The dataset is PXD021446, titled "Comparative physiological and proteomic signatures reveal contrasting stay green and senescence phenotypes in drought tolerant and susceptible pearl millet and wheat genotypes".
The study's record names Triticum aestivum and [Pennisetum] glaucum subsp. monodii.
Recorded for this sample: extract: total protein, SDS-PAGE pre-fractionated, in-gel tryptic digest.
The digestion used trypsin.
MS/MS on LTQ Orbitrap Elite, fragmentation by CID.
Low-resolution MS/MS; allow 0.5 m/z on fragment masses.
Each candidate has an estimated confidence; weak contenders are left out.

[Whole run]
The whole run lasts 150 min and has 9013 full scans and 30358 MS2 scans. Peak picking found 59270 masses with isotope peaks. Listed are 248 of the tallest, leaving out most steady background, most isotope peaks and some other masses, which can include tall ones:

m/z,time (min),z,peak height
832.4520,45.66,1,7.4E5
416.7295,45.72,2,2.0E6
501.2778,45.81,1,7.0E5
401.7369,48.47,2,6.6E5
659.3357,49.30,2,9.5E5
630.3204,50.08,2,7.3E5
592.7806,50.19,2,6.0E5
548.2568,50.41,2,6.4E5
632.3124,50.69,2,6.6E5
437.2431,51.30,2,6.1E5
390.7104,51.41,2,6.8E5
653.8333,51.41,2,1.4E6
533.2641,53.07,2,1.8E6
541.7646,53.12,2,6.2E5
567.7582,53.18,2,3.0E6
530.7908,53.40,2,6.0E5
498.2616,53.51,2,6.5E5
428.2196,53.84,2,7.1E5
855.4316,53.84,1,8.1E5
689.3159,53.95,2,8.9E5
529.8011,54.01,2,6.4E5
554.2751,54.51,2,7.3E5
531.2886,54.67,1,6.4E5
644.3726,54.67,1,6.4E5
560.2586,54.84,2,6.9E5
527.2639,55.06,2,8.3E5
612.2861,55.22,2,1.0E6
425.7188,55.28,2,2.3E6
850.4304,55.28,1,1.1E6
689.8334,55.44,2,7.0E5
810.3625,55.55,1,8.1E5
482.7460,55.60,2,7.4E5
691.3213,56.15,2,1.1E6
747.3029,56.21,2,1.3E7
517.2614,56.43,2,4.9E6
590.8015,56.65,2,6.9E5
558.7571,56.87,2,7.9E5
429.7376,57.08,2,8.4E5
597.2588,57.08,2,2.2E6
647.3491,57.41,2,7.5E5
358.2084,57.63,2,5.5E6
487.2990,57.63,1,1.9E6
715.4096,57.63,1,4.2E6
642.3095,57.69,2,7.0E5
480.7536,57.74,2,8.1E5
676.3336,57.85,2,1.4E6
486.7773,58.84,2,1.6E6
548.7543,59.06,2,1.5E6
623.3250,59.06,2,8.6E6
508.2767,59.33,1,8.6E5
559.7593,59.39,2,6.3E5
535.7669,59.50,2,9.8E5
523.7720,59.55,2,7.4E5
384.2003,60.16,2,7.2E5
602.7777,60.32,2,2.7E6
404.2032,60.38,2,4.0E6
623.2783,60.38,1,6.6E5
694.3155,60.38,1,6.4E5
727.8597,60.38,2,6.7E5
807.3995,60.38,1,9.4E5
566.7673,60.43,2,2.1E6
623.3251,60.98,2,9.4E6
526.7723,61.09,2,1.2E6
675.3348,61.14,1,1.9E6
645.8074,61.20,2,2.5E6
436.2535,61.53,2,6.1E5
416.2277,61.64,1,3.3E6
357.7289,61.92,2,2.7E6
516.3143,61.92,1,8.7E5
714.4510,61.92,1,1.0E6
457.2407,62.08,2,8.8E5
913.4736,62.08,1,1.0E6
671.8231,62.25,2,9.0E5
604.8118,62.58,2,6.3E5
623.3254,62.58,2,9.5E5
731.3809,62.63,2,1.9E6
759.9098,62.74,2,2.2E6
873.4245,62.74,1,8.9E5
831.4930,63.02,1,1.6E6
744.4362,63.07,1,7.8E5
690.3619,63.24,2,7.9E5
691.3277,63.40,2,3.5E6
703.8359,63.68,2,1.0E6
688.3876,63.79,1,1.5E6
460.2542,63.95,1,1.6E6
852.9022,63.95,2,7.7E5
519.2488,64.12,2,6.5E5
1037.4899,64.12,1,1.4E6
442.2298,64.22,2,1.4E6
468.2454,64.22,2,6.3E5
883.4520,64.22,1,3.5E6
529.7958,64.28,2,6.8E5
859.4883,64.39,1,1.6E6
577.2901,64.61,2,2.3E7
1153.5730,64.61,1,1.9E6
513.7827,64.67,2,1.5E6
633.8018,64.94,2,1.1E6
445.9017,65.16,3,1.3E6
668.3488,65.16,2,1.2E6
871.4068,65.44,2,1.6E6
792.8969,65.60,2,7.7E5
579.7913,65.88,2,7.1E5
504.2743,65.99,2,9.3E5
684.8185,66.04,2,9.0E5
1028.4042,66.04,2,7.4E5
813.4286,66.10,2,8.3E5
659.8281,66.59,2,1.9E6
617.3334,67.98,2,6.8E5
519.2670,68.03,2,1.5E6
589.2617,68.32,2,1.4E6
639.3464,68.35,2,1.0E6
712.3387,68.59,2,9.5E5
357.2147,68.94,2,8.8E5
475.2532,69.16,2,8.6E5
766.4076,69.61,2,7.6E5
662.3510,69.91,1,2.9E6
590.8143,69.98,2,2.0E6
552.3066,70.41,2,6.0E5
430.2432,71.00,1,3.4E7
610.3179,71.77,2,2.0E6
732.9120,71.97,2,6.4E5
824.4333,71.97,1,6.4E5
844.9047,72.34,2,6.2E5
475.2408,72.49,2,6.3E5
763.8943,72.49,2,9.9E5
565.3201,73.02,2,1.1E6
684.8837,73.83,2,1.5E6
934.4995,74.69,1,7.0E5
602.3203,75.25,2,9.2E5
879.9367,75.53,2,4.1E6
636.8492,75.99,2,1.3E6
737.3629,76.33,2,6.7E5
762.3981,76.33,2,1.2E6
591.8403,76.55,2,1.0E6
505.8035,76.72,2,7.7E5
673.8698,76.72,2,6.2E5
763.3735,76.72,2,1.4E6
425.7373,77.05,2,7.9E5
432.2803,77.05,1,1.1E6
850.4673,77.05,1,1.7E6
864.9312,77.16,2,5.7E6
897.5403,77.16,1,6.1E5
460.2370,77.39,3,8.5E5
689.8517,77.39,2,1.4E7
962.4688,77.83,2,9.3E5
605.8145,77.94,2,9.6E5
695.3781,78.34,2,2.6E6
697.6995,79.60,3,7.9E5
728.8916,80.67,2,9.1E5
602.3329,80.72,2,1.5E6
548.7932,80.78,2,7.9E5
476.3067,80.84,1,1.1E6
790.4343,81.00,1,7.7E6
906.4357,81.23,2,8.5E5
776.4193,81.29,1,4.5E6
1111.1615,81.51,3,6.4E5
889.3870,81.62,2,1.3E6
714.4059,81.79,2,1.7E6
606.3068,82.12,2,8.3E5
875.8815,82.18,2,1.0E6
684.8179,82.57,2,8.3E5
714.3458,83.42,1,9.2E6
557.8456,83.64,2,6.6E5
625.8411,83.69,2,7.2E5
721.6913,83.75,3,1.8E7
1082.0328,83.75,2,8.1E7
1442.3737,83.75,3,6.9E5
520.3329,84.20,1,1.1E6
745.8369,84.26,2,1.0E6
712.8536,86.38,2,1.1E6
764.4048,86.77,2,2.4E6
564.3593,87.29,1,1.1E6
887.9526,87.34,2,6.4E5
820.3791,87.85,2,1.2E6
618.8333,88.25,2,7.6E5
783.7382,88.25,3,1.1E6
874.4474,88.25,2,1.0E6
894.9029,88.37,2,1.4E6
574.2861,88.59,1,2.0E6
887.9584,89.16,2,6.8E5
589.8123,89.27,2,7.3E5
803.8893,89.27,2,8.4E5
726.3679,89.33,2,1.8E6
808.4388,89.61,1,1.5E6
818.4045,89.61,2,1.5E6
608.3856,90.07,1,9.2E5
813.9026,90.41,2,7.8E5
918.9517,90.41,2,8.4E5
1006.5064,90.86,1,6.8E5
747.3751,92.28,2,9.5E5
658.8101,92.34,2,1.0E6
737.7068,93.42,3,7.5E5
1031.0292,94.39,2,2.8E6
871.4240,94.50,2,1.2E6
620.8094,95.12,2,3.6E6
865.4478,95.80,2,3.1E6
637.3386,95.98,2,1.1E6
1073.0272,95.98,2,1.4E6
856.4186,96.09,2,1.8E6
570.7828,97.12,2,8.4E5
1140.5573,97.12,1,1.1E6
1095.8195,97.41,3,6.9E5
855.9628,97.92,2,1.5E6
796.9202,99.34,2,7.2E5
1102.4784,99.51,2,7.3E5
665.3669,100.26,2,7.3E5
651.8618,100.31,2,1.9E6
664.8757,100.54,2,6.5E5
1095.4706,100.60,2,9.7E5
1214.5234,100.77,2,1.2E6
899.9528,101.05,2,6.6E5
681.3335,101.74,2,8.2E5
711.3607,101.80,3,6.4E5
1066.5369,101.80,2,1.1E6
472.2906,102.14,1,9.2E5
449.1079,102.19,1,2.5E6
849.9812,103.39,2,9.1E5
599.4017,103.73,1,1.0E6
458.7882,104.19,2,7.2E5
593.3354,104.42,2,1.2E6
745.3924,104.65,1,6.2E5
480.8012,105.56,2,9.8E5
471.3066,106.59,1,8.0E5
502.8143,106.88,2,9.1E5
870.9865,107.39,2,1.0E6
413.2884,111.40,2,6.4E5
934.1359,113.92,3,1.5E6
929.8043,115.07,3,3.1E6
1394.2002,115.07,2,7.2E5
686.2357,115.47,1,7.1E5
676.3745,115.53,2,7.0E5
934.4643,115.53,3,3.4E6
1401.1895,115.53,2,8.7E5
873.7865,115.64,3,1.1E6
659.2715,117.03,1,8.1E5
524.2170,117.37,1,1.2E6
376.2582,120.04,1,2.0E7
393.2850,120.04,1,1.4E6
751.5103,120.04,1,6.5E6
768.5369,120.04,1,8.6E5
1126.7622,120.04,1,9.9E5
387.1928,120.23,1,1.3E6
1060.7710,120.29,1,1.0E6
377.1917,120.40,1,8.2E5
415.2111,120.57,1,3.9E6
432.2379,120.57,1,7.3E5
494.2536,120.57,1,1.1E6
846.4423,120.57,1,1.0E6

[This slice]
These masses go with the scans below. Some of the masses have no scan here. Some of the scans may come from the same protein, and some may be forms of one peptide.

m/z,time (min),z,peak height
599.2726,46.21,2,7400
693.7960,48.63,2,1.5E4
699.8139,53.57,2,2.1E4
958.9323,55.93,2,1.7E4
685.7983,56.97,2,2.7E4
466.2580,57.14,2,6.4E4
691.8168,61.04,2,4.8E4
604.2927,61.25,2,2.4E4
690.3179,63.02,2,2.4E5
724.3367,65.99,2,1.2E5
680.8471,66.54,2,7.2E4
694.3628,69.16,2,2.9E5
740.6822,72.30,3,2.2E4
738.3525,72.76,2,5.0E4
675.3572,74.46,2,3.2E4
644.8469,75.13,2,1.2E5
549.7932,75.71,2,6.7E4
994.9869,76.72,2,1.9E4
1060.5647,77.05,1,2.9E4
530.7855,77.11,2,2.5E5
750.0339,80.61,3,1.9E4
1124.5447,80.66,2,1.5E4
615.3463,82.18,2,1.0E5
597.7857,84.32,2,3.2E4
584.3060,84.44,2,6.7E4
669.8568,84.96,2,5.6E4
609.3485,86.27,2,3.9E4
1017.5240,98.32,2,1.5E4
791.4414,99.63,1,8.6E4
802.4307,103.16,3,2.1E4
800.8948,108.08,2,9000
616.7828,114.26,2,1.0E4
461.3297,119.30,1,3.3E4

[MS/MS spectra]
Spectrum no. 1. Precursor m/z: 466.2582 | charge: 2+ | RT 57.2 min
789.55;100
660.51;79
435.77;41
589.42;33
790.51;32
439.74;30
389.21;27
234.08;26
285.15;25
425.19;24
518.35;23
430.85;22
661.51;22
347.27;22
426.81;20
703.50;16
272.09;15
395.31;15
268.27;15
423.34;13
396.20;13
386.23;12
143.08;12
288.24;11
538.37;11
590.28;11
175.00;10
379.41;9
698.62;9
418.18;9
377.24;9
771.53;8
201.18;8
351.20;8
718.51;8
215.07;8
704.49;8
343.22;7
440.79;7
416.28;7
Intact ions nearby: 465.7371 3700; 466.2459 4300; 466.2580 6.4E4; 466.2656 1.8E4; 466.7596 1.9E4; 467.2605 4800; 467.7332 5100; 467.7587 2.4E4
Peptide: AAEAELLSK
Match confidence: near certain
Protein: NAD(P)-binding domain-containing protein (LOC123111523, A0A3B6LKF2, Triticum aestivum)
Peak annotations:
143.08	b2
234.08	y2
272.09	b3
343.22	b4
347.27	y3
395.31	y7^2
430.85	y8^2
589.42	y5
590.28	y5+i
660.51	y6
661.51	y6+i
771.53	y7-H2O
789.55	y7
790.51	y7+i

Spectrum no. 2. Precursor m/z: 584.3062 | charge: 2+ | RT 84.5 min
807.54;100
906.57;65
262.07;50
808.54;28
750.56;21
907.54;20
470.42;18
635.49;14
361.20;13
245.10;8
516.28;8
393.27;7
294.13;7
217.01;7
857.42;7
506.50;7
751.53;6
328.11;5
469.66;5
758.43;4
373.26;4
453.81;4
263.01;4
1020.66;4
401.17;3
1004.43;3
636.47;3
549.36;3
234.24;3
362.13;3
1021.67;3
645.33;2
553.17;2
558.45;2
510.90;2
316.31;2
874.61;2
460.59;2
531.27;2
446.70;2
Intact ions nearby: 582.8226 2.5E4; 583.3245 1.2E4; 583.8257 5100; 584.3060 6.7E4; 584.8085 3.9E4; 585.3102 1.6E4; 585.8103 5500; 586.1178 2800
Peptide: FNVGDEIVFK
Match confidence: near certain
Protein: Phytocyanin domain-containing protein (LOC542826, A0A3B6IWB7, Triticum aestivum)
Peak annotations:
234.24	a2
245.10	b2-NH3
262.07	b2
294.13	y2
361.20	b3
362.13	b3+i
393.27	y3
401.17	b4-NH3
453.81	y8^2
506.50	y4
510.90	y9^2
516.28	b5-NH3
635.49	y5
636.47	y5+i
645.33	b6-NH3
750.56	y6
751.53	y6+i
758.43	b7-NH3
807.54	y7
808.54	y7+i
857.42	b8-NH3
874.61	b8
906.57	y8
907.54	y8+i
1004.43	b9-NH3
1020.66	y9

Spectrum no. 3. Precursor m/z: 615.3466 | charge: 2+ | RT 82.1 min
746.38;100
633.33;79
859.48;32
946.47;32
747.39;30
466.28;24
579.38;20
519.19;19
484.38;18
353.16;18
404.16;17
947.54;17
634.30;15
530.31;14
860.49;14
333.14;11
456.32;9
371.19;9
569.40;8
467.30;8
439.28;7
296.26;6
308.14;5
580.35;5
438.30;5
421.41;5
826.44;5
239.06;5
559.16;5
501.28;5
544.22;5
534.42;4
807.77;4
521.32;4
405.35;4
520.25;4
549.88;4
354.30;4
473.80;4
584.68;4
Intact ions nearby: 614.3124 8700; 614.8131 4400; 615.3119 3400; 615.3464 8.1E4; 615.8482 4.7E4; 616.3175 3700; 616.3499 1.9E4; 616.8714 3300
Peptide: LGLSLLNDASAR
Match confidence: near certain
Protein: ER membrane protein complex subunit 2 (CFC21_112245, A0A9R0GKR7, Triticum aestivum)
Peak annotations:
308.14	y6-H2O^2
333.14	y3
353.16	b4-H2O
354.30	b4-H2O+i
371.19	b4
404.16	y4
405.35	y4+i
456.32	a5
466.28	b5-H2O
473.80	y9^2
484.38	b5
501.28	y5-H2O
519.19	y5
520.25	y5+i
530.31	y10^2
569.40	a6
579.38	b6-H2O
580.35	b6-H2O+i
633.33	y6
634.30	y6+i
746.38	y7
747.39	y7+i
826.44	b8
859.48	y8
860.49	y8+i
946.47	y9
947.54	y9+i

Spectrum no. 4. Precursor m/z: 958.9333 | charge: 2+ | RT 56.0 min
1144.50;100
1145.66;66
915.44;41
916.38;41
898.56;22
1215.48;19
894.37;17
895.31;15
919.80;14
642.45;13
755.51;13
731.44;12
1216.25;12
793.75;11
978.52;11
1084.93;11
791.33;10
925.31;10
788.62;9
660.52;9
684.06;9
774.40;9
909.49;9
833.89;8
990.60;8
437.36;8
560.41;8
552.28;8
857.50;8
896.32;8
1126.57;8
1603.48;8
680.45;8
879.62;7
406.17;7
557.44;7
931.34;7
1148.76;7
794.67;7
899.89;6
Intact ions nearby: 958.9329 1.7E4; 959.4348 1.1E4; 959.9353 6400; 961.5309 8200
Peptide: ITDDDAAAPGAADSNNGSVR
Match confidence: very likely
Protein: Uncharacterized protein (CFC21_083361, A0A9R1I8G5, Triticum aestivum)
Peak annotations:
560.41	b5
755.51	b8-H2O
909.49	b10-H2O
990.60	y10
1126.57	y12-H2O
1144.50	y12
1145.66	y12+i
1215.48	y13

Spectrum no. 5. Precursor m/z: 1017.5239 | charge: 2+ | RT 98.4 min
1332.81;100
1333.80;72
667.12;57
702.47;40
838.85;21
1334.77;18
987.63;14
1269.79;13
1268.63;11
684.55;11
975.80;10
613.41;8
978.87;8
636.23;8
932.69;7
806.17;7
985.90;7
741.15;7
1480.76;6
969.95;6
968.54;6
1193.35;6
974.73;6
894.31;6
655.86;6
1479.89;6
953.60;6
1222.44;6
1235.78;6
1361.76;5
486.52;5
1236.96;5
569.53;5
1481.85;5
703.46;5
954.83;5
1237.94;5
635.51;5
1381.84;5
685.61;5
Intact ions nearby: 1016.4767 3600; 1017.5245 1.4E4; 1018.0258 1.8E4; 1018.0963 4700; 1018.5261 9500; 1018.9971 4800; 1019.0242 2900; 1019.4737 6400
Peptide: AATDPVFPPGIVDVYGIM(+15.99)R
Match confidence: very likely
Protein: NAD(P)-binding domain-containing protein (LOC123111523, A0A3B6LKF2, Triticum aestivum)
Peak annotations:
667.12	y12^2
684.55	b7-H2O
685.61	b7-H2O+i
702.47	b7
703.46	b7+i
838.85	y15^2
953.60	b10
968.54	y8
1235.78	y11
1236.96	y11+i
1332.81	y12
1333.80	y12+i
1361.76	b14-H2O
1479.89	y13
1480.76	y13+i

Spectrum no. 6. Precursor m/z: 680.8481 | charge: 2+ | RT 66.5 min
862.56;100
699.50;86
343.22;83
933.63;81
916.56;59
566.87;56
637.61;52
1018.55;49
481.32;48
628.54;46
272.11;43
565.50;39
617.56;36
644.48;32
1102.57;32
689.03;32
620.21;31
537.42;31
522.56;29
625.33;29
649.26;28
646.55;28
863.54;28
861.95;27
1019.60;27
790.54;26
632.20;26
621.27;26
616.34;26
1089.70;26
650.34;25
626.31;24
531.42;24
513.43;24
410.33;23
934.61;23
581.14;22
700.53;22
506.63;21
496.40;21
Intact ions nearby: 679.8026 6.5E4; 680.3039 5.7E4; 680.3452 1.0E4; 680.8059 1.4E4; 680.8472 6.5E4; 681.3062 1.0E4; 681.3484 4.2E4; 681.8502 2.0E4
Peptide: EVAQAYADAVAPR
Match confidence: near certain
Protein: Delta(24)-sterol reductase (CFC21_112015, A0A9R1NFN6, Triticum aestivum)
Peak annotations:
272.11	y2 or a3
343.22	y3
410.33	b4-H2O
481.32	b5-H2O
496.40	y5-NH3
513.43	y5
522.56	y10-H2O^2
531.42	y10^2
566.87	y11^2
616.34	y12^2
628.54	y6
644.48	b6-H2O
699.50	y7
700.53	y7+i
862.56	y8
863.54	y8+i
933.63	y9
934.61	y9+i
1018.55	b10
1019.60	b10+i
1089.70	b11

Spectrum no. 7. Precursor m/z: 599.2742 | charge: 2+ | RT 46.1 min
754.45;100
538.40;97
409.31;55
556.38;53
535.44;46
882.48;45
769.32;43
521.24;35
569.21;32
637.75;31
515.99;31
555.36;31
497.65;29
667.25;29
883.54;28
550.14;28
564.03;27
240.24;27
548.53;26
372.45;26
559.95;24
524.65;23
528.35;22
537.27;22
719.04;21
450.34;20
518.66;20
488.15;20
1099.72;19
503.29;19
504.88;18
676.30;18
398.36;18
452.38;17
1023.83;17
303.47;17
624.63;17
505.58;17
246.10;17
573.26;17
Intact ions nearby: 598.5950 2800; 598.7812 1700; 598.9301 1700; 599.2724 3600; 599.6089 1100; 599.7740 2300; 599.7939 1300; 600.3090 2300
Peptide: VSEQSEEYAR
Match confidence: near certain
Protein: Uncharacterized protein (CFC21_068817, A0A9R1HB29, Triticum aestivum)
Peak annotations:
246.10	y2
409.31	y3
503.29	a5
538.40	y4
667.25	y5
754.45	y6
882.48	y7
883.54	y7+i

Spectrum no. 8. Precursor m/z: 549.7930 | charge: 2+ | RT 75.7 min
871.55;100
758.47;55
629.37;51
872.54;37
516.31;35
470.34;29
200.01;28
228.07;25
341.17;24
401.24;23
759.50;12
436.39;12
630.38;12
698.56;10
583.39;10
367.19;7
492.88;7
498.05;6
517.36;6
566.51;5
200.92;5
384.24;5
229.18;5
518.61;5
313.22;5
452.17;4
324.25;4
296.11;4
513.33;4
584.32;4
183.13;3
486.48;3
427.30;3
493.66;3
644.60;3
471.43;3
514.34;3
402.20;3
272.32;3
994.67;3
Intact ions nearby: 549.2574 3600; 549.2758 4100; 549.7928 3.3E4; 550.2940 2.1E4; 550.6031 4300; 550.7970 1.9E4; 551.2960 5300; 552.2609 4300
Peptide: NILEIDPER
Match confidence: near certain
Protein: Delta(24)-sterol reductase (CFC21_112015, A0A9R1NFN6, Triticum aestivum)
Peak annotations:
228.07	b2
313.22	a3
324.25	b3-NH3
341.17	b3
384.24	y3-NH3
401.24	y3
402.20	y3+i
427.30	y7-H2O^2
436.39	y7^2
470.34	b4
471.43	b4+i
492.88	y8^2
516.31	y4
517.36	y4+i
566.51	b5-NH3
583.39	b5
584.32	b5+i
629.37	y5
630.38	y5+i
698.56	b6
758.47	y6
759.50	y6+i
871.55	y7
872.54	y7+i

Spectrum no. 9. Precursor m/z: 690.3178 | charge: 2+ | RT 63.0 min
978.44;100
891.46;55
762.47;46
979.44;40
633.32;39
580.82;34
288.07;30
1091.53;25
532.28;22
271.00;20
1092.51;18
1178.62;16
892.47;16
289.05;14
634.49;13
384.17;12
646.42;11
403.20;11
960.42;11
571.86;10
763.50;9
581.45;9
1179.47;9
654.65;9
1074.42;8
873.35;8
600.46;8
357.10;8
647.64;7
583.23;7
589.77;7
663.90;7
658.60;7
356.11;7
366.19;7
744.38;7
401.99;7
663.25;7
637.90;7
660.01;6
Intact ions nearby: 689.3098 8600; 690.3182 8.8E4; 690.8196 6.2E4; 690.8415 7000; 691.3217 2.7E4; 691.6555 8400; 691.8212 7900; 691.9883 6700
Peptide: SNSLSEETEDLR
Match confidence: near certain
Protein: Protein CROWDED NUCLEI 1 (LOC123137957, A0A3B6PMP7, Triticum aestivum)
Peak annotations:
288.07	y2
384.17	b4-H2O
403.20	y3
532.28	y4
580.82	y10-H2O^2
589.77	y10^2
633.32	y5
634.49	y5+i
637.90	y11-H2O^2
744.38	y6-H2O
762.47	y6
763.50	y6+i
873.35	y7-H2O
891.46	y7
892.47	y7+i
960.42	b9-NH3 or y8-H2O
978.44	y8
979.44	y8+i
1074.42	b10-H2O
1091.53	y9
1178.62	y10
1179.47	y10+i

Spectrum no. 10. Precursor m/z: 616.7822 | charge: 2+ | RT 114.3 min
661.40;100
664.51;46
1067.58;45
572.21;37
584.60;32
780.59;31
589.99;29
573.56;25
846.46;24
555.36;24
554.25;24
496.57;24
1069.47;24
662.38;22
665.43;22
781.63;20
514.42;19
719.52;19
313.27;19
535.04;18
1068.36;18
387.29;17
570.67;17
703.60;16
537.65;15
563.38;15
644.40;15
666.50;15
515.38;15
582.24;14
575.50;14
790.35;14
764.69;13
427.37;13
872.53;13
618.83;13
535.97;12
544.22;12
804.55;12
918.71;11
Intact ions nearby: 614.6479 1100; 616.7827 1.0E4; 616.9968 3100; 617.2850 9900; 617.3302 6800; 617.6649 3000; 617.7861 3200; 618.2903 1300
Peptide: DSLAGQFSNFF
Match confidence: near certain
Protein: Expp1 protein (CFC21_068059, A0A9R1KP92, Triticum aestivum)
Peak annotations:
313.27	y2
387.29	b4
427.37	y3
514.42	y4
554.25	b6-H2O
555.36	b6-NH3
572.21	b6
644.40	y5-NH3
661.40	y5
662.38	y5+i
719.52	b7
846.46	y7
1067.58	b10

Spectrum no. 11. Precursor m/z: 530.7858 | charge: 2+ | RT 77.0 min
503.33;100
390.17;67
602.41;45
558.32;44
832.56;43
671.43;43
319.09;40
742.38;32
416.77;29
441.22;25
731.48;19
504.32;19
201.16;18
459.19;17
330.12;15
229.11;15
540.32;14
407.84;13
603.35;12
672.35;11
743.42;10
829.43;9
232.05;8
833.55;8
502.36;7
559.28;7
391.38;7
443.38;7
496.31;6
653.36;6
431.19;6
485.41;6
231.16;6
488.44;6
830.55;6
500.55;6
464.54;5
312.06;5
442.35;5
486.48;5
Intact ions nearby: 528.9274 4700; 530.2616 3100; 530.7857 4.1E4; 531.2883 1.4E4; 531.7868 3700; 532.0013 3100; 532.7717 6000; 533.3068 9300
Peptide: DITEVIASGR
Match confidence: near certain
Protein: Acidic ribosomal protein (Q7XYD5, Triticum aestivum)
Peak annotations:
201.16	a2
229.11	b2
232.05	y2
312.06	b3-H2O
319.09	y3
330.12	b3
390.17	y4
407.84	y8-H2O^2
416.77	y8^2
431.19	a4
441.22	b4-H2O
442.35	b4-H2O+i
459.19	b4
485.41	y5-H2O
503.33	y5
504.32	y5+i
540.32	b5-H2O
558.32	b5
559.28	b5+i
602.41	y6
603.35	y6+i
653.36	b6-H2O
671.43	b6
672.35	b6+i
731.48	y7
742.38	b7
743.42	b7+i
829.43	b8
830.55	b8+i
832.56	y8
833.55	y8+i

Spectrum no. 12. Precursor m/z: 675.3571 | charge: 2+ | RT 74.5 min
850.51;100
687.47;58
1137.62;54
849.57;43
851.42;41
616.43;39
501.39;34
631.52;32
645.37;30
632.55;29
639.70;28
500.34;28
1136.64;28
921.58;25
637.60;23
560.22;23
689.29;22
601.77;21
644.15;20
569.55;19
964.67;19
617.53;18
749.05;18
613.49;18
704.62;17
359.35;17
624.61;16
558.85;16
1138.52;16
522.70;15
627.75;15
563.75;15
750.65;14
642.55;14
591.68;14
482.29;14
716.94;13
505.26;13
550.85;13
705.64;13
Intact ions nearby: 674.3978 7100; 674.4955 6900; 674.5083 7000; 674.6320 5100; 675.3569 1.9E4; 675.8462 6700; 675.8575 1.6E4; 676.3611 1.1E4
Peptide: LVDTAYADAAALR
Match confidence: near certain
Protein: UEV domain-containing protein (CFC21_101213, A0A9R1M2P1, Triticum aestivum)
Peak annotations:
359.35	y3
482.29	b5-H2O
500.34	b5
501.39	y5
569.55	y11^2
616.43	y6
617.53	y6+i
645.37	b6-H2O
687.47	y7
849.57	b8
850.51	y8
851.42	y8+i
921.58	y9
1137.62	y11
1138.52	y11+i

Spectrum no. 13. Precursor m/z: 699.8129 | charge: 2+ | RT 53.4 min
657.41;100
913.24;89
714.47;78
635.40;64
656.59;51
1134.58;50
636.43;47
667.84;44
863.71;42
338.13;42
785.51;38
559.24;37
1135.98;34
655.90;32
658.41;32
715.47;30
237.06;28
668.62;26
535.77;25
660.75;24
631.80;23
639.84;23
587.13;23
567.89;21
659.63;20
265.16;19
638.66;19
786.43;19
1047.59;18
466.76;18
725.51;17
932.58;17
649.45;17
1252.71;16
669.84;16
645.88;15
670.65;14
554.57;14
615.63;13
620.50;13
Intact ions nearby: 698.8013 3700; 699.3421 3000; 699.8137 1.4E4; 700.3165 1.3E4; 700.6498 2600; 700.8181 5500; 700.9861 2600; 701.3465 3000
Peptide: TYSDM(+15.99)AGPENAVK
Match confidence: near certain
Protein: Mitochondrial phosphate transporter (LOC123128568, A0A3B6NUV0, Triticum aestivum)
Peak annotations:
237.06	a2
265.16	b2
466.76	y9^2
567.89	y11^2
649.45	y12^2
657.41	y6
658.41	y6+i
714.47	y7
715.47	y7+i
785.51	y8
786.43	y8+i
932.58	y9
1047.59	y10
1134.58	y11
1252.71	b12

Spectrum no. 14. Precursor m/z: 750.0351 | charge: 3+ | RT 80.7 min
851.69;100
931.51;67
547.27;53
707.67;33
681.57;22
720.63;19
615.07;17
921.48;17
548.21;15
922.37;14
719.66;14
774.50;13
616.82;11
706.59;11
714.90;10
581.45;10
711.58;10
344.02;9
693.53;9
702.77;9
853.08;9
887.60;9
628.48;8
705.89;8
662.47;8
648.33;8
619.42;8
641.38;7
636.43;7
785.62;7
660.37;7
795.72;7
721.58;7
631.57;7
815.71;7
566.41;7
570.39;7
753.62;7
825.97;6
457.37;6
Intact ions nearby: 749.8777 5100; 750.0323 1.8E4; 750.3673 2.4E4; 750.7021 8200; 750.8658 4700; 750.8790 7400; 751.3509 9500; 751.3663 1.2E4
Peptide: TK(+43.01)AEQSSEQEAEINIPFGAR
Match confidence: long shot
Next best: (+43.01)-TKAEQSSEQEAEINIPFGAR [long shot]
Too few site-determining ions to place the modification firmly.
Protein: Protein CROWDED NUCLEI 1 (LOC123137957, A0A3B6PMP7, Triticum aestivum), if the peptide is right
Peak annotations under the best match:
344.02	b3
547.27	y5
548.21	y5+i
581.45	b10^2
616.82	b11^2
660.37	y6
681.57	b12^2
774.50	y7
851.69	b15^2
887.60	y8

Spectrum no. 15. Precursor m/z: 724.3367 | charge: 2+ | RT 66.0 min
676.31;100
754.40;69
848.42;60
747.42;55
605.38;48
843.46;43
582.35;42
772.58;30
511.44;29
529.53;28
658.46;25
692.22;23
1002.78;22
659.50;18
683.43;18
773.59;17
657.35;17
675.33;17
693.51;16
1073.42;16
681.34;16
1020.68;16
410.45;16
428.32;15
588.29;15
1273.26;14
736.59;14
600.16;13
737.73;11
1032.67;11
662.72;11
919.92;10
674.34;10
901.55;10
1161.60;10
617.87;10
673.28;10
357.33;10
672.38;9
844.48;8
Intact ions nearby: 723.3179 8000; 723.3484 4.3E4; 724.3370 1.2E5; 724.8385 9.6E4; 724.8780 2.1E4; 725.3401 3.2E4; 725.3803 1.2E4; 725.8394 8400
Peptide: (+42.01)-AAATATATAADDEAR
Match confidence: near certain
Protein: ER membrane protein complex subunit 2 (CFC21_112245, A0A9R0GKR7, Triticum aestivum)
Peak annotations:
357.33	b4
410.45	b5-H2O
428.32	b5
529.53	b6
582.35	b7-H2O
605.38	y5
658.46	y6-H2O
676.31	y6
683.43	b8-H2O
747.42	y7
754.40	b9-H2O
772.58	b9
773.59	b9+i
843.46	b10
844.48	b10+i
848.42	y8
901.55	y9-H2O
1020.68	y10
1073.42	b12

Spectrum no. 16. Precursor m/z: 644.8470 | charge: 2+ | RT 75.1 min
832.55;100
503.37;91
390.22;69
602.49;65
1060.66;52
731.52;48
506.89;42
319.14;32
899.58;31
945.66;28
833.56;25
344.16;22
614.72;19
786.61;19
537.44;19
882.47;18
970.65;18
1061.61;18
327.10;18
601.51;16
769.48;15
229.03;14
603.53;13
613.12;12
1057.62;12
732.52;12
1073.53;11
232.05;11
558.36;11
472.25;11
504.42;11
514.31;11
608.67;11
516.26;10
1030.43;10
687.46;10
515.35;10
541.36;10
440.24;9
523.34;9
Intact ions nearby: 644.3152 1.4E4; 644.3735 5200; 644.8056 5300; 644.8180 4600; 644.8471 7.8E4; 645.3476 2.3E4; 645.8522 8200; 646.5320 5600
Compared with scan 11, this peptide measures about 228.12 Da heavier. Shared peaks include scan 11's y3, y4, y5, y6, y7 and y8. Moved by the same mass: that scan's b3 to 558.36 (b5 here), b4 to 687.46 (b6 here), b5 to 786.61 (b7 here), b6 to 899.58 (b8 here), b7 to 970.65 (b9 here).
Peptide: GK(+43.01)DITEVIASGR
Match confidence: very likely
Protein: Acidic ribosomal protein (Q7XYD5, Triticum aestivum)
Peak annotations:
319.14	y3
344.16	b3
390.22	y4
440.24	b4-NH3
503.37	y5
504.42	y5+i
541.36	b5-NH3
558.36	b5
602.49	y6
603.53	y6+i
687.46	b6
731.52	y7
732.52	y7+i
769.48	b7-NH3
786.61	b7
832.55	y8
833.56	y8+i
882.47	b8-NH3
899.58	b8
945.66	y9
970.65	b9
1057.62	b10
1060.66	y10
1061.61	y10+i

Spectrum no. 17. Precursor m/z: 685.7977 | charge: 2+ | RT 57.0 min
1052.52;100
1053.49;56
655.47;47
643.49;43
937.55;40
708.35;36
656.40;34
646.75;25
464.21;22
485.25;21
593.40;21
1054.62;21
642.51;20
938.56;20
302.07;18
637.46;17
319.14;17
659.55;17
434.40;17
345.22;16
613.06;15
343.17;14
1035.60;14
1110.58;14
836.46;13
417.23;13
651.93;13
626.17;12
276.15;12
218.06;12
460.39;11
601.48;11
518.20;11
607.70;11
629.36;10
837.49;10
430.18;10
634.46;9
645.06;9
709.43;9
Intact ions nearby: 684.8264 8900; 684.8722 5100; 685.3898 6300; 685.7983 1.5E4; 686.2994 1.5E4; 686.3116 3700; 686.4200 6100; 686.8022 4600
Peptide: FK(+43.01)DTQDEMDAK
Match confidence: very likely
Protein: Protein CROWDED NUCLEI 1 (LOC123137957, A0A3B6PMP7, Triticum aestivum)
Peak annotations:
319.14	b2
417.23	b3-NH3
434.40	b3
464.21	y4
593.40	y5
708.35	y6
709.43	y6+i
836.46	y7
937.55	y8
938.56	y8+i
1052.52	y9
1053.49	y9+i

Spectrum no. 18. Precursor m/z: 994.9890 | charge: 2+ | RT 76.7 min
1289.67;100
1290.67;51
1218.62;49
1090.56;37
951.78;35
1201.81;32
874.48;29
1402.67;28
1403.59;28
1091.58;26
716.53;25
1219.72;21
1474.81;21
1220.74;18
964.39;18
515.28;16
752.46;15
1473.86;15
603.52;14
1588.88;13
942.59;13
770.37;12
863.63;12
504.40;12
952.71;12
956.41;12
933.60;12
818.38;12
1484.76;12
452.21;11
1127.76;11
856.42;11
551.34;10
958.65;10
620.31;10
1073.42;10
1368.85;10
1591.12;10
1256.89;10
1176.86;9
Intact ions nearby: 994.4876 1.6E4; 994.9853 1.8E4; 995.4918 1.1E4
Peptide: SPNTDALAQDTGTLVNSAGR at M+1
Match confidence: near certain
Protein: a variant or close relative of Protein CROWDED NUCLEI 1 (LOC123137957, A0A3B6PMP7, Triticum aestivum)
Peak annotations:
504.40	y5
515.28	b5
603.52	y6
716.53	y7
752.46	b8-H2O
770.37	b8
856.42	y9-H2O
874.48	y9
1090.56	y11
1091.58	y11+i
1218.62	y12
1219.72	y12+i
1289.67	y13
1290.67	y13+i
1402.67	y14
1403.59	y14+i
1473.86	y15
1484.76	b15
1588.88	y16

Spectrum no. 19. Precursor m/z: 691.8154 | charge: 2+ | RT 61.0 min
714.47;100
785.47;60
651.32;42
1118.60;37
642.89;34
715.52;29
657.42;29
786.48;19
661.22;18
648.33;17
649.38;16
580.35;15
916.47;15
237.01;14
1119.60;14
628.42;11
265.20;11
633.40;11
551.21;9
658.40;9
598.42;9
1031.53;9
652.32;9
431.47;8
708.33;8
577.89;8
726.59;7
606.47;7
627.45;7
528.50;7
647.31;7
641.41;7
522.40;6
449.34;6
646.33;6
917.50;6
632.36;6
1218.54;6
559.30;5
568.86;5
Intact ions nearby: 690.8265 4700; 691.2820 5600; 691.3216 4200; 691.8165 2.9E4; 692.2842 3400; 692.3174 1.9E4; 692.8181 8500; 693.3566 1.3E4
Relative to scan 13, this peptide measures about 16.00 Da lighter. Recurring here: scan 13's b2, y6, y7 and y8. Moved by the same mass: that scan's y9 to 916.47, y10 to 1031.53, y11 to 1118.60.
Peptide: TYSDMAGPENAVK
Match confidence: near certain
Protein: Mitochondrial phosphate transporter (LOC123128568, A0A3B6NUV0, Triticum aestivum)
Peak annotations:
265.20	b2
431.47	y4
449.34	b4-H2O
580.35	b5-H2O
598.42	b5
632.36	y12-H2O^2
651.32	b6-H2O
652.32	b6-H2O+i
657.42	y6
658.40	y6+i
708.33	b7-H2O
714.47	y7
715.52	y7+i
785.47	y8
786.48	y8+i
916.47	y9
917.50	y9+i
1031.53	y10
1118.60	y11
1119.60	y11+i
1218.54	b12-H2O

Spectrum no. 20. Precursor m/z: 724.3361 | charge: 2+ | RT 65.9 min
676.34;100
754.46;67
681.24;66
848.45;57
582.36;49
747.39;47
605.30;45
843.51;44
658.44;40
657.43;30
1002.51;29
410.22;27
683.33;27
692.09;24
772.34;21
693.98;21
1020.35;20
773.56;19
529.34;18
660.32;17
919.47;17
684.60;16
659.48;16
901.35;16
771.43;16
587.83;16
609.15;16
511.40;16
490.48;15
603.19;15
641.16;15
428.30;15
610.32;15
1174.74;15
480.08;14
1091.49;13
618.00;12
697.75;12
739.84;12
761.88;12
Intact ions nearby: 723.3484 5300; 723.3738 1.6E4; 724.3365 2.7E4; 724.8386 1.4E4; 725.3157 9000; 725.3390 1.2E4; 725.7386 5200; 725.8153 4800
The same precursor as scan 15 and at about the same time. The peaks in common include that scan's b5, b6, b9, b10, y5, y6, y7 and y8.
Peptide: (+42.01)-AAATATATAADDEAR
Match confidence: near certain
Protein: ER membrane protein complex subunit 2 (CFC21_112245, A0A9R0GKR7, Triticum aestivum)
Peak annotations:
410.22	b5-H2O
428.30	b5
511.40	b6-H2O
529.34	b6
582.36	b7-H2O
605.30	y5
676.34	y6
683.33	b8-H2O
747.39	y7
754.46	b9-H2O
772.34	b9
843.51	b10
848.45	y8
919.47	y9
1002.51	y10-H2O
1091.49	y11

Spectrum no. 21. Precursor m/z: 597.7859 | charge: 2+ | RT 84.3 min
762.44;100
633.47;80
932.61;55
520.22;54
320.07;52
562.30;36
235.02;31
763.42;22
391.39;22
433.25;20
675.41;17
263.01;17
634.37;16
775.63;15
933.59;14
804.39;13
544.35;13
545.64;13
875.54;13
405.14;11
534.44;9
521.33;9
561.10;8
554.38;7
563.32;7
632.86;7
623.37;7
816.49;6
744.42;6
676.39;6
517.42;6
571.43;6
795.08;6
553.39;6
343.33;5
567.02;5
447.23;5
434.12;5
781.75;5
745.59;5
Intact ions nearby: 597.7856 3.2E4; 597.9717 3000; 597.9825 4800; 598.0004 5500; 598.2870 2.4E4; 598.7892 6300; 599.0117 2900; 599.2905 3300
Peptide: DFGLELESER
Match confidence: near certain
Protein: Protein CROWDED NUCLEI 1 (LOC123137957, A0A3B6PMP7, Triticum aestivum)
Peak annotations:
235.02	a2
263.01	b2
320.07	b3
391.39	y3
405.14	a4
433.25	b4
434.12	b4+i
520.22	y4
521.33	y4+i
544.35	b5-H2O
562.30	b5
563.32	b5+i
633.47	y5
634.37	y5+i
675.41	b6
676.39	b6+i
744.42	y6-H2O
762.44	y6
763.42	y6+i
804.39	b7
875.54	y7
932.61	y8
933.59	y8+i

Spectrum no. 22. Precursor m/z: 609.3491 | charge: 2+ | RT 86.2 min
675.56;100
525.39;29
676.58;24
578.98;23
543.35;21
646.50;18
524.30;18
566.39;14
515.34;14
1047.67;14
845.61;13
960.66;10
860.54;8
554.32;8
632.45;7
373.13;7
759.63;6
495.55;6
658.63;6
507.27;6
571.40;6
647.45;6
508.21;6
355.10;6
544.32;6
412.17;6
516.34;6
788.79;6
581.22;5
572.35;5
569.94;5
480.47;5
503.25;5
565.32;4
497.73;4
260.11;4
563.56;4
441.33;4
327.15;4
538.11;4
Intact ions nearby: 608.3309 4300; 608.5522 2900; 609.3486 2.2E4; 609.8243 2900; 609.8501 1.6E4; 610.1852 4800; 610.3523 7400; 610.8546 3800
Peptide: GLSDGLPK(+43.01)FIK
Match confidence: very likely
Protein: Mitochondrial phosphate transporter (LOC123128568, A0A3B6NUV0, Triticum aestivum)
Peak annotations:
373.13	b4
412.17	b5-H2O
515.34	a6 or y9-H2O^2
524.30	y9^2
525.39	b6-H2O
543.35	b6
544.32	b6+i
675.56	y5
676.58	y5+i
845.61	y7
960.66	y8
1047.67	y9

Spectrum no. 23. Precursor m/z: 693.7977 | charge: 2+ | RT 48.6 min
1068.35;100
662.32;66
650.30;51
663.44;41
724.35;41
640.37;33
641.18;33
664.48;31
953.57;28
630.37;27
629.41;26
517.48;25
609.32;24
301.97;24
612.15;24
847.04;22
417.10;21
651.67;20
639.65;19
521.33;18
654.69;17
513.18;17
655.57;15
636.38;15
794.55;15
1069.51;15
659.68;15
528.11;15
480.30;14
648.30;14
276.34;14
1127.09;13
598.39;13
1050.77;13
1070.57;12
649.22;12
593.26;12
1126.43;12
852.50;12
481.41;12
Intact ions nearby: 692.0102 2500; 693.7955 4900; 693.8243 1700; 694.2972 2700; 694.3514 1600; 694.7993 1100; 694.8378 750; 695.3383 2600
Relative to scan 17, this peptide measures about 16.00 Da heavier. Shifted by that mass: scan 17's y4 to 480.30, y5 to 609.32, y6 to 724.35, y7 to 852.50, y8 to 953.57.
Peptide: FK(+43.01)DTQDEM(+15.99)DAK
Match confidence: likely
Next best: (+43.01)-FKDTQDEM(+15.99)DAK [long shot]
Too few site-determining ions to place the modification firmly.
Protein: Protein CROWDED NUCLEI 1 (LOC123137957, A0A3B6PMP7, Triticum aestivum)
Peak annotations under the best match:
417.10	b3-NH3
480.30	y4
517.48	b4-H2O
609.32	y5
724.35	y6
852.50	y7
953.57	y8
1068.35	y9
1069.51	y9+i

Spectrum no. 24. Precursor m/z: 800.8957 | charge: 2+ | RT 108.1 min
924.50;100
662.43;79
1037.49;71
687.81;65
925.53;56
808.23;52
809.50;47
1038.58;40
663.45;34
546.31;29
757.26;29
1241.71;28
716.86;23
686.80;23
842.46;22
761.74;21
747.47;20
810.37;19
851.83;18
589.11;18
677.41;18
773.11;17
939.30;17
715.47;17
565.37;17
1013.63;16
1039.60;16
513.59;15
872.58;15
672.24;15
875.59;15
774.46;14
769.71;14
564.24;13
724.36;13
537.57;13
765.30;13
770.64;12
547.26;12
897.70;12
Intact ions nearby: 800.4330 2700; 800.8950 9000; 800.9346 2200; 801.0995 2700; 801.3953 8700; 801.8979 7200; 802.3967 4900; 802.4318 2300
Peptide: EVMGFLDFPFTAAR
Match confidence: near certain
Protein: Flavin-containing monooxygenase (CFC21_006951, A0A9R1DD97, Triticum aestivum)
Peak annotations:
546.31	b5-H2O
547.26	b5-H2O+i
564.24	b5
565.37	y5
662.43	y6
663.45	y6+i
677.41	b6
774.46	b7-H2O
809.50	y7
810.37	y7+i
924.50	y8
925.53	y8+i
1037.49	y9
1038.58	y9+i
1241.71	y11

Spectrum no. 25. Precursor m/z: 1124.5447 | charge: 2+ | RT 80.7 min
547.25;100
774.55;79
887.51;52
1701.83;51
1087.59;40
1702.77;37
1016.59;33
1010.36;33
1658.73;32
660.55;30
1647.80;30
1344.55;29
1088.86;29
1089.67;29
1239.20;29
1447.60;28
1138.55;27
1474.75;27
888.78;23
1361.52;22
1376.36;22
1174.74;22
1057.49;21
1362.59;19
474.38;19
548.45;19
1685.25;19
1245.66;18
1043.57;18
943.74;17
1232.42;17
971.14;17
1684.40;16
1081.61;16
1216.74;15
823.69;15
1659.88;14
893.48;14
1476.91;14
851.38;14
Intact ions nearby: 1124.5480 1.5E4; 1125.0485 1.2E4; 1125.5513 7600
Peptide: TK(+43.01)AEQSSEQEAEINIPFGAR
Match confidence: very likely
Next best: (+43.01)-TKAEQSSEQEAEINIPFGAR [long shot]
Too few site-determining ions to place the modification firmly.
Protein: Protein CROWDED NUCLEI 1 (LOC123137957, A0A3B6PMP7, Triticum aestivum)
Peak annotations under the best match:
547.25	y5
660.55	y6
774.55	y7
851.38	b15^2
887.51	y8
1016.59	y9
1087.59	y10
1216.74	y11
1232.42	b11
1344.55	b12-NH3 or y12
1361.52	b12
1362.59	b12+i
1474.75	b13
1647.80	y15
1701.83	b15
1702.77	b15+i

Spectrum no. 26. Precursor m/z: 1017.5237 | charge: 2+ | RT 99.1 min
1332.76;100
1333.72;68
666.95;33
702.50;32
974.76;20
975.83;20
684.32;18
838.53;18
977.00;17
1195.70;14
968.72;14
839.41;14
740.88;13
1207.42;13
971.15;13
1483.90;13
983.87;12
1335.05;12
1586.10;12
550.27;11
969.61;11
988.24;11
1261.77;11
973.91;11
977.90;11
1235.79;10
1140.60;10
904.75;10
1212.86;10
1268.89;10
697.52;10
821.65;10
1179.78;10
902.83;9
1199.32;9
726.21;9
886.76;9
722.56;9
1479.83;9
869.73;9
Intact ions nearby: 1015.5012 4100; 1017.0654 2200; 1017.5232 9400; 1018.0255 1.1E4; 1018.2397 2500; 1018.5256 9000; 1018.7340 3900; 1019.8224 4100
Same precursor as scan 5. Shared peaks include that scan's b7, y8, y11, y12, y12^2, y13 and y15^2.
Peptide: AATDPVFPPGIVDVYGIM(+15.99)R
Match confidence: very likely
Protein: NAD(P)-binding domain-containing protein (LOC123111523, A0A3B6LKF2, Triticum aestivum)
Peak annotations:
666.95	y12^2
684.32	b7-H2O
702.50	b7
838.53	y15^2
869.73	y7
968.72	y8
1235.79	y11
1332.76	y12
1333.72	y12+i
1479.83	y13

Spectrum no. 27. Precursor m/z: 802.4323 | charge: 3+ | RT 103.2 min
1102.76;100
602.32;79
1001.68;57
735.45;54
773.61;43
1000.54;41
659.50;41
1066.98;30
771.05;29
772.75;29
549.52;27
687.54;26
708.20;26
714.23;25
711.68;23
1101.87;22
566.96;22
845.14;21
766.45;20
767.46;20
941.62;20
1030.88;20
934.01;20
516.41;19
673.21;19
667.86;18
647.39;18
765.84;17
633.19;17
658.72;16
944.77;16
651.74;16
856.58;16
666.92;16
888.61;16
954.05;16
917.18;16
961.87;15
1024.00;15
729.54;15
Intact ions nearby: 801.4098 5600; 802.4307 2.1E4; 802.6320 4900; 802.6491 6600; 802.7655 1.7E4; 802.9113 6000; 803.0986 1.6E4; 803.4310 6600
Peptide: VM(+15.99)VGLPTTGGAPPVAPVEEAAK(+43.01)AIA
Match confidence: long shot
Protein: Mitochondrial phosphate transporter (LOC123128568, A0A3B6NUV0, Triticum aestivum), if the peptide is right
Peak annotations:
516.41	y5 or b5
549.52	b12^2
647.39	b14^2
714.23	b7
1000.54	b11
1030.88	y22^2

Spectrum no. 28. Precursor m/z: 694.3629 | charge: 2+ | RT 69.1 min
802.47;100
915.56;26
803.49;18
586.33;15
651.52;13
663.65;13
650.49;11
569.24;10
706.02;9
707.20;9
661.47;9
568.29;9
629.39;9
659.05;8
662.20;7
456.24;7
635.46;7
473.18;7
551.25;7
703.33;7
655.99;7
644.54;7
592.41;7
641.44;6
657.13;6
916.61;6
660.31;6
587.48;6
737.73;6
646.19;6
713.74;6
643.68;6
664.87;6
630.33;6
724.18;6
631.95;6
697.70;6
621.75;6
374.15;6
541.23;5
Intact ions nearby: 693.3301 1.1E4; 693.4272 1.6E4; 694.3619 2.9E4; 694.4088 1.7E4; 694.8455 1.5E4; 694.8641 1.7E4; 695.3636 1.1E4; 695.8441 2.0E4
Peptide: SGNDVIPLSATGTR
Match confidence: very likely
Protein: Phytocyanin domain-containing protein (LOC542826, A0A3B6IWB7, Triticum aestivum)
Peak annotations:
374.15	b4
456.24	b5-NH3
473.18	b5
568.29	b6-H2O
569.24	b6-NH3
586.33	b6
587.48	b6+i
592.41	y6
802.47	y8
803.49	y8+i
915.56	y9
916.61	y9+i

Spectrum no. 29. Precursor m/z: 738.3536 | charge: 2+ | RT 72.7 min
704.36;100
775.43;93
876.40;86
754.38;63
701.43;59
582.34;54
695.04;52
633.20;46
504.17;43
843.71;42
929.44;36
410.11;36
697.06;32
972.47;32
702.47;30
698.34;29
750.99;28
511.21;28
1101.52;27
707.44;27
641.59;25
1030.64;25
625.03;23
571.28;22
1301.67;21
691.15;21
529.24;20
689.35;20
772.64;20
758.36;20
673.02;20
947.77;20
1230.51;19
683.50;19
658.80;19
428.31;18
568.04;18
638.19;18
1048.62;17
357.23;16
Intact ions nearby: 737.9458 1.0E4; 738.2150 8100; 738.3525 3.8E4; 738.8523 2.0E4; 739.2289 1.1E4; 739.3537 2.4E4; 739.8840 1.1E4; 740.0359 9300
Peptide: (+42.01)-AAATATATAAEEEAR
Match confidence: near certain
Protein: a variant or close relative of ER membrane protein complex subunit 2 (CFC21_112245, A0A9R0GKR7, Triticum aestivum)
Peak annotations:
357.23	b4
410.11	b5-H2O
428.31	b5
504.17	y4
511.21	b6-H2O
529.24	b6
582.34	b7-H2O
633.20	y5
673.02	y14-H2O^2
683.50	b8-H2O
701.43	b8
702.47	b8+i
704.36	y6
754.38	b9-H2O
758.36	y7-NH3
772.64	b9
775.43	y7
876.40	y8
972.47	b11
1048.62	y10
1101.52	b12
1230.51	b13
1301.67	b14

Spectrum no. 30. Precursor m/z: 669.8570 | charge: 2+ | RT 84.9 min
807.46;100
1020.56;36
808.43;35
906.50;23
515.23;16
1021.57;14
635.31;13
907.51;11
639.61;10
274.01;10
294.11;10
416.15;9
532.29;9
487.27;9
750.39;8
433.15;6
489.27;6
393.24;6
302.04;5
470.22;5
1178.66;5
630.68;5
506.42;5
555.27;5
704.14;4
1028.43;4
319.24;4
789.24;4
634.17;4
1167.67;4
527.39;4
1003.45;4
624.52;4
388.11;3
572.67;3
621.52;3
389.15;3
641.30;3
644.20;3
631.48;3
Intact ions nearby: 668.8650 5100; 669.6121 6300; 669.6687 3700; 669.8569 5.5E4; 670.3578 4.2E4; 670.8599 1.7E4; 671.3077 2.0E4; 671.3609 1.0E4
Against scan 2, this peptide measures about 171.10 Da heavier. Shared peaks include that scan's y2, y3, y4, y5, y6, y7, y8 and y9. Shifted by that mass: scan 2's b2 to 433.15 (b3 here), b3 to 532.29 (b4 here).
Peptide: K(+43.01)FNVGDEIVFK
Match confidence: toss-up
Next best: (+43.01)-KFNVGDEIVFK [toss-up]
Too few site-determining ions to place the modification firmly.
Protein: Phytocyanin domain-containing protein (LOC542826, A0A3B6IWB7, Triticum aestivum)
Peak annotations under the best match:
294.11	y2
302.04	b2-NH3
319.24	b2
393.24	y3
416.15	b3-NH3
433.15	b3
489.27	y4-NH3
506.42	y4
515.23	b4-NH3
532.29	b4
635.31	y5
750.39	y6
807.46	y7
808.43	y7+i
906.50	y8
907.51	y8+i
1003.45	y9-NH3
1020.56	y9
1021.57	y9+i
1028.43	b9-NH3
1167.67	y10

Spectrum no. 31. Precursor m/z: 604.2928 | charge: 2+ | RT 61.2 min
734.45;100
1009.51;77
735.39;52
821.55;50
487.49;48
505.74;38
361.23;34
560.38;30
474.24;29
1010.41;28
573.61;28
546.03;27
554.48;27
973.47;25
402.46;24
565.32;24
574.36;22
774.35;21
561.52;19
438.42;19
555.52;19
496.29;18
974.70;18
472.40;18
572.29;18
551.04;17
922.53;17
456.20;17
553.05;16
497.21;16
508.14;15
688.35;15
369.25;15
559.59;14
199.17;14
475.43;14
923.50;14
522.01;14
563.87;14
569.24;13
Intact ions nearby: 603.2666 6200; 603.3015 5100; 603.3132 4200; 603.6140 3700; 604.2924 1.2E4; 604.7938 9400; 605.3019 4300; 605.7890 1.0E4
Peptide: VVSTSPEM(+15.99)WR
Match confidence: near certain
Protein: Wali5 protein (wali5, A0A9R1DR37, Triticum aestivum)
Peak annotations:
199.17	b2
361.23	y2
369.25	b4-H2O
456.20	b5-H2O
474.24	b5
508.14	y3
734.45	y5
735.39	y5+i
821.55	y6
922.53	y7
1009.51	y8
1010.41	y8+i

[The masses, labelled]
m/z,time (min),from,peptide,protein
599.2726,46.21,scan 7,VSEQSEEYAR,Uncharacterized protein (A0A9R1HB29)
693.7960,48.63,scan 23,FK(+43.01)DTQDEM(+15.99)DAK (site uncertain),Protein CROWDED NUCLEI 1 (A0A3B6PMP7)
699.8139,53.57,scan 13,TYSDM(+15.99)AGPENAVK,Mitochondrial phosphate transporter (A0A3B6NUV0)
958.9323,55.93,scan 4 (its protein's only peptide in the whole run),ITDDDAAAPGAADSNNGSVR,Uncharacterized protein (A0A9R1I8G5) (rests on one peptide)
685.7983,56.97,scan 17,FK(+43.01)DTQDEMDAK,Protein CROWDED NUCLEI 1 (A0A3B6PMP7)
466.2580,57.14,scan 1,AAEAELLSK,NAD(P)-binding domain-containing protein (A0A3B6LKF2)
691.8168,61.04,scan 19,TYSDMAGPENAVK,Mitochondrial phosphate transporter (A0A3B6NUV0)
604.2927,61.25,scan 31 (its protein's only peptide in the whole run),VVSTSPEM(+15.99)WR,wali5 (rests on one peptide)
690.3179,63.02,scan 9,SNSLSEETEDLR,Protein CROWDED NUCLEI 1 (A0A3B6PMP7)
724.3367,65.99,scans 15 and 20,(+42.01)-AAATATATAADDEAR,ER membrane protein complex subunit 2 (A0A9R0GKR7)
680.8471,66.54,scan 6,EVAQAYADAVAPR,Delta(24)-sterol reductase (A0A9R1NFN6)
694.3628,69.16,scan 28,SGNDVIPLSATGTR,Phytocyanin domain-containing protein (A0A3B6IWB7)
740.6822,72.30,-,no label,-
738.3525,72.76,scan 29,(+42.01)-AAATATATAAEEEAR,a variant or close relative of ER membrane protein complex subunit 2 (A0A9R0GKR7)
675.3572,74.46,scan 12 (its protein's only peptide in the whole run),LVDTAYADAAALR,UEV domain-containing protein (A0A9R1M2P1) (rests on one peptide)
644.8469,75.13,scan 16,GK(+43.01)DITEVIASGR,Acidic ribosomal protein (Q7XYD5)
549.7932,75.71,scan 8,NILEIDPER,Delta(24)-sterol reductase (A0A9R1NFN6)
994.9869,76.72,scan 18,SPNTDALAQDTGTLVNSAGR at M+1,a variant or close relative of Protein CROWDED NUCLEI 1 (A0A3B6PMP7)
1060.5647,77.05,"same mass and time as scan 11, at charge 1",DITEVIASGR,Acidic ribosomal protein (Q7XYD5)
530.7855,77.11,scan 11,DITEVIASGR,Acidic ribosomal protein (Q7XYD5)
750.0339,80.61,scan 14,TK(+43.01)AEQSSEQEAEINIPFGAR (only a guess),"Protein CROWDED NUCLEI 1 (A0A3B6PMP7), if the peptide is right"
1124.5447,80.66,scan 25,TK(+43.01)AEQSSEQEAEINIPFGAR (site uncertain),Protein CROWDED NUCLEI 1 (A0A3B6PMP7)
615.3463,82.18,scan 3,LGLSLLNDASAR,ER membrane protein complex subunit 2 (A0A9R0GKR7)
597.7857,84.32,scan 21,DFGLELESER,Protein CROWDED NUCLEI 1 (A0A3B6PMP7)
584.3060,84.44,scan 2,FNVGDEIVFK,Phytocyanin domain-containing protein (A0A3B6IWB7)
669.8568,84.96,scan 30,K(+43.01)FNVGDEIVFK (site uncertain),Phytocyanin domain-containing protein (A0A3B6IWB7)
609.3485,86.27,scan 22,GLSDGLPK(+43.01)FIK,Mitochondrial phosphate transporter (A0A3B6NUV0)
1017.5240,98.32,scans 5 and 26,AATDPVFPPGIVDVYGIM(+15.99)R,NAD(P)-binding domain-containing protein (A0A3B6LKF2)
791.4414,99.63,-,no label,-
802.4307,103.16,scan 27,VM(+15.99)VGLPTTGGAPPVAPVEEAAK(+43.01)AIA (only a guess),"Mitochondrial phosphate transporter (A0A3B6NUV0), if the peptide is right"
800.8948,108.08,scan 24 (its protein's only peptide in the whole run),EVMGFLDFPFTAAR,Flavin-containing monooxygenase (A0A9R1DD97) (rests on one peptide)
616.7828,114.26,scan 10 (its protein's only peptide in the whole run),DSLAGQFSNFF,Expp1 protein (A0A9R1KP92) (rests on one peptide)
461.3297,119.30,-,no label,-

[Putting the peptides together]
- Scans 1, 5 and 26: 2 peptides of NAD(P)-binding domain-containing protein (LOC123111523, A0A3B6LKF2, Triticum aestivum). These scans cover residues 194-202 and 271-289 of its 294 residues.
- Scans 2, 28 and 30: 3 peptides of Phytocyanin domain-containing protein (LOC542826, A0A3B6IWB7, Triticum aestivum). These scans cover residues 82-92 and 122-135 of its 210 residues.
- Scans 3, 15, 20 and 29: 3 peptides of ER membrane protein complex subunit 2 (CFC21_112245, A0A9R0GKR7, Triticum aestivum) or of its close relatives.
- Scans 6 and 8: 2 peptides of Delta(24)-sterol reductase (CFC21_112015, A0A9R1NFN6, Triticum aestivum). These scans cover residues 153-161 and 285-297 of its 597 residues.
- Scans 9, 17, 18, 21, 23 and 25: 5 peptides of Protein CROWDED NUCLEI 1 (LOC123137957, A0A3B6PMP7, Triticum aestivum) or of its close relatives. Scan 14 may belong here too.
- Scans 11 and 16: 2 peptides of Acidic ribosomal protein (Q7XYD5, Triticum aestivum). These scans cover residues 73-84 of its 138 residues.
- Scans 13, 19 and 22: 2 peptides of Mitochondrial phosphate transporter (LOC123128568, A0A3B6NUV0, Triticum aestivum). These scans cover residues 162-174 and 214-224 of its 378 residues. Scan 27 may belong here too.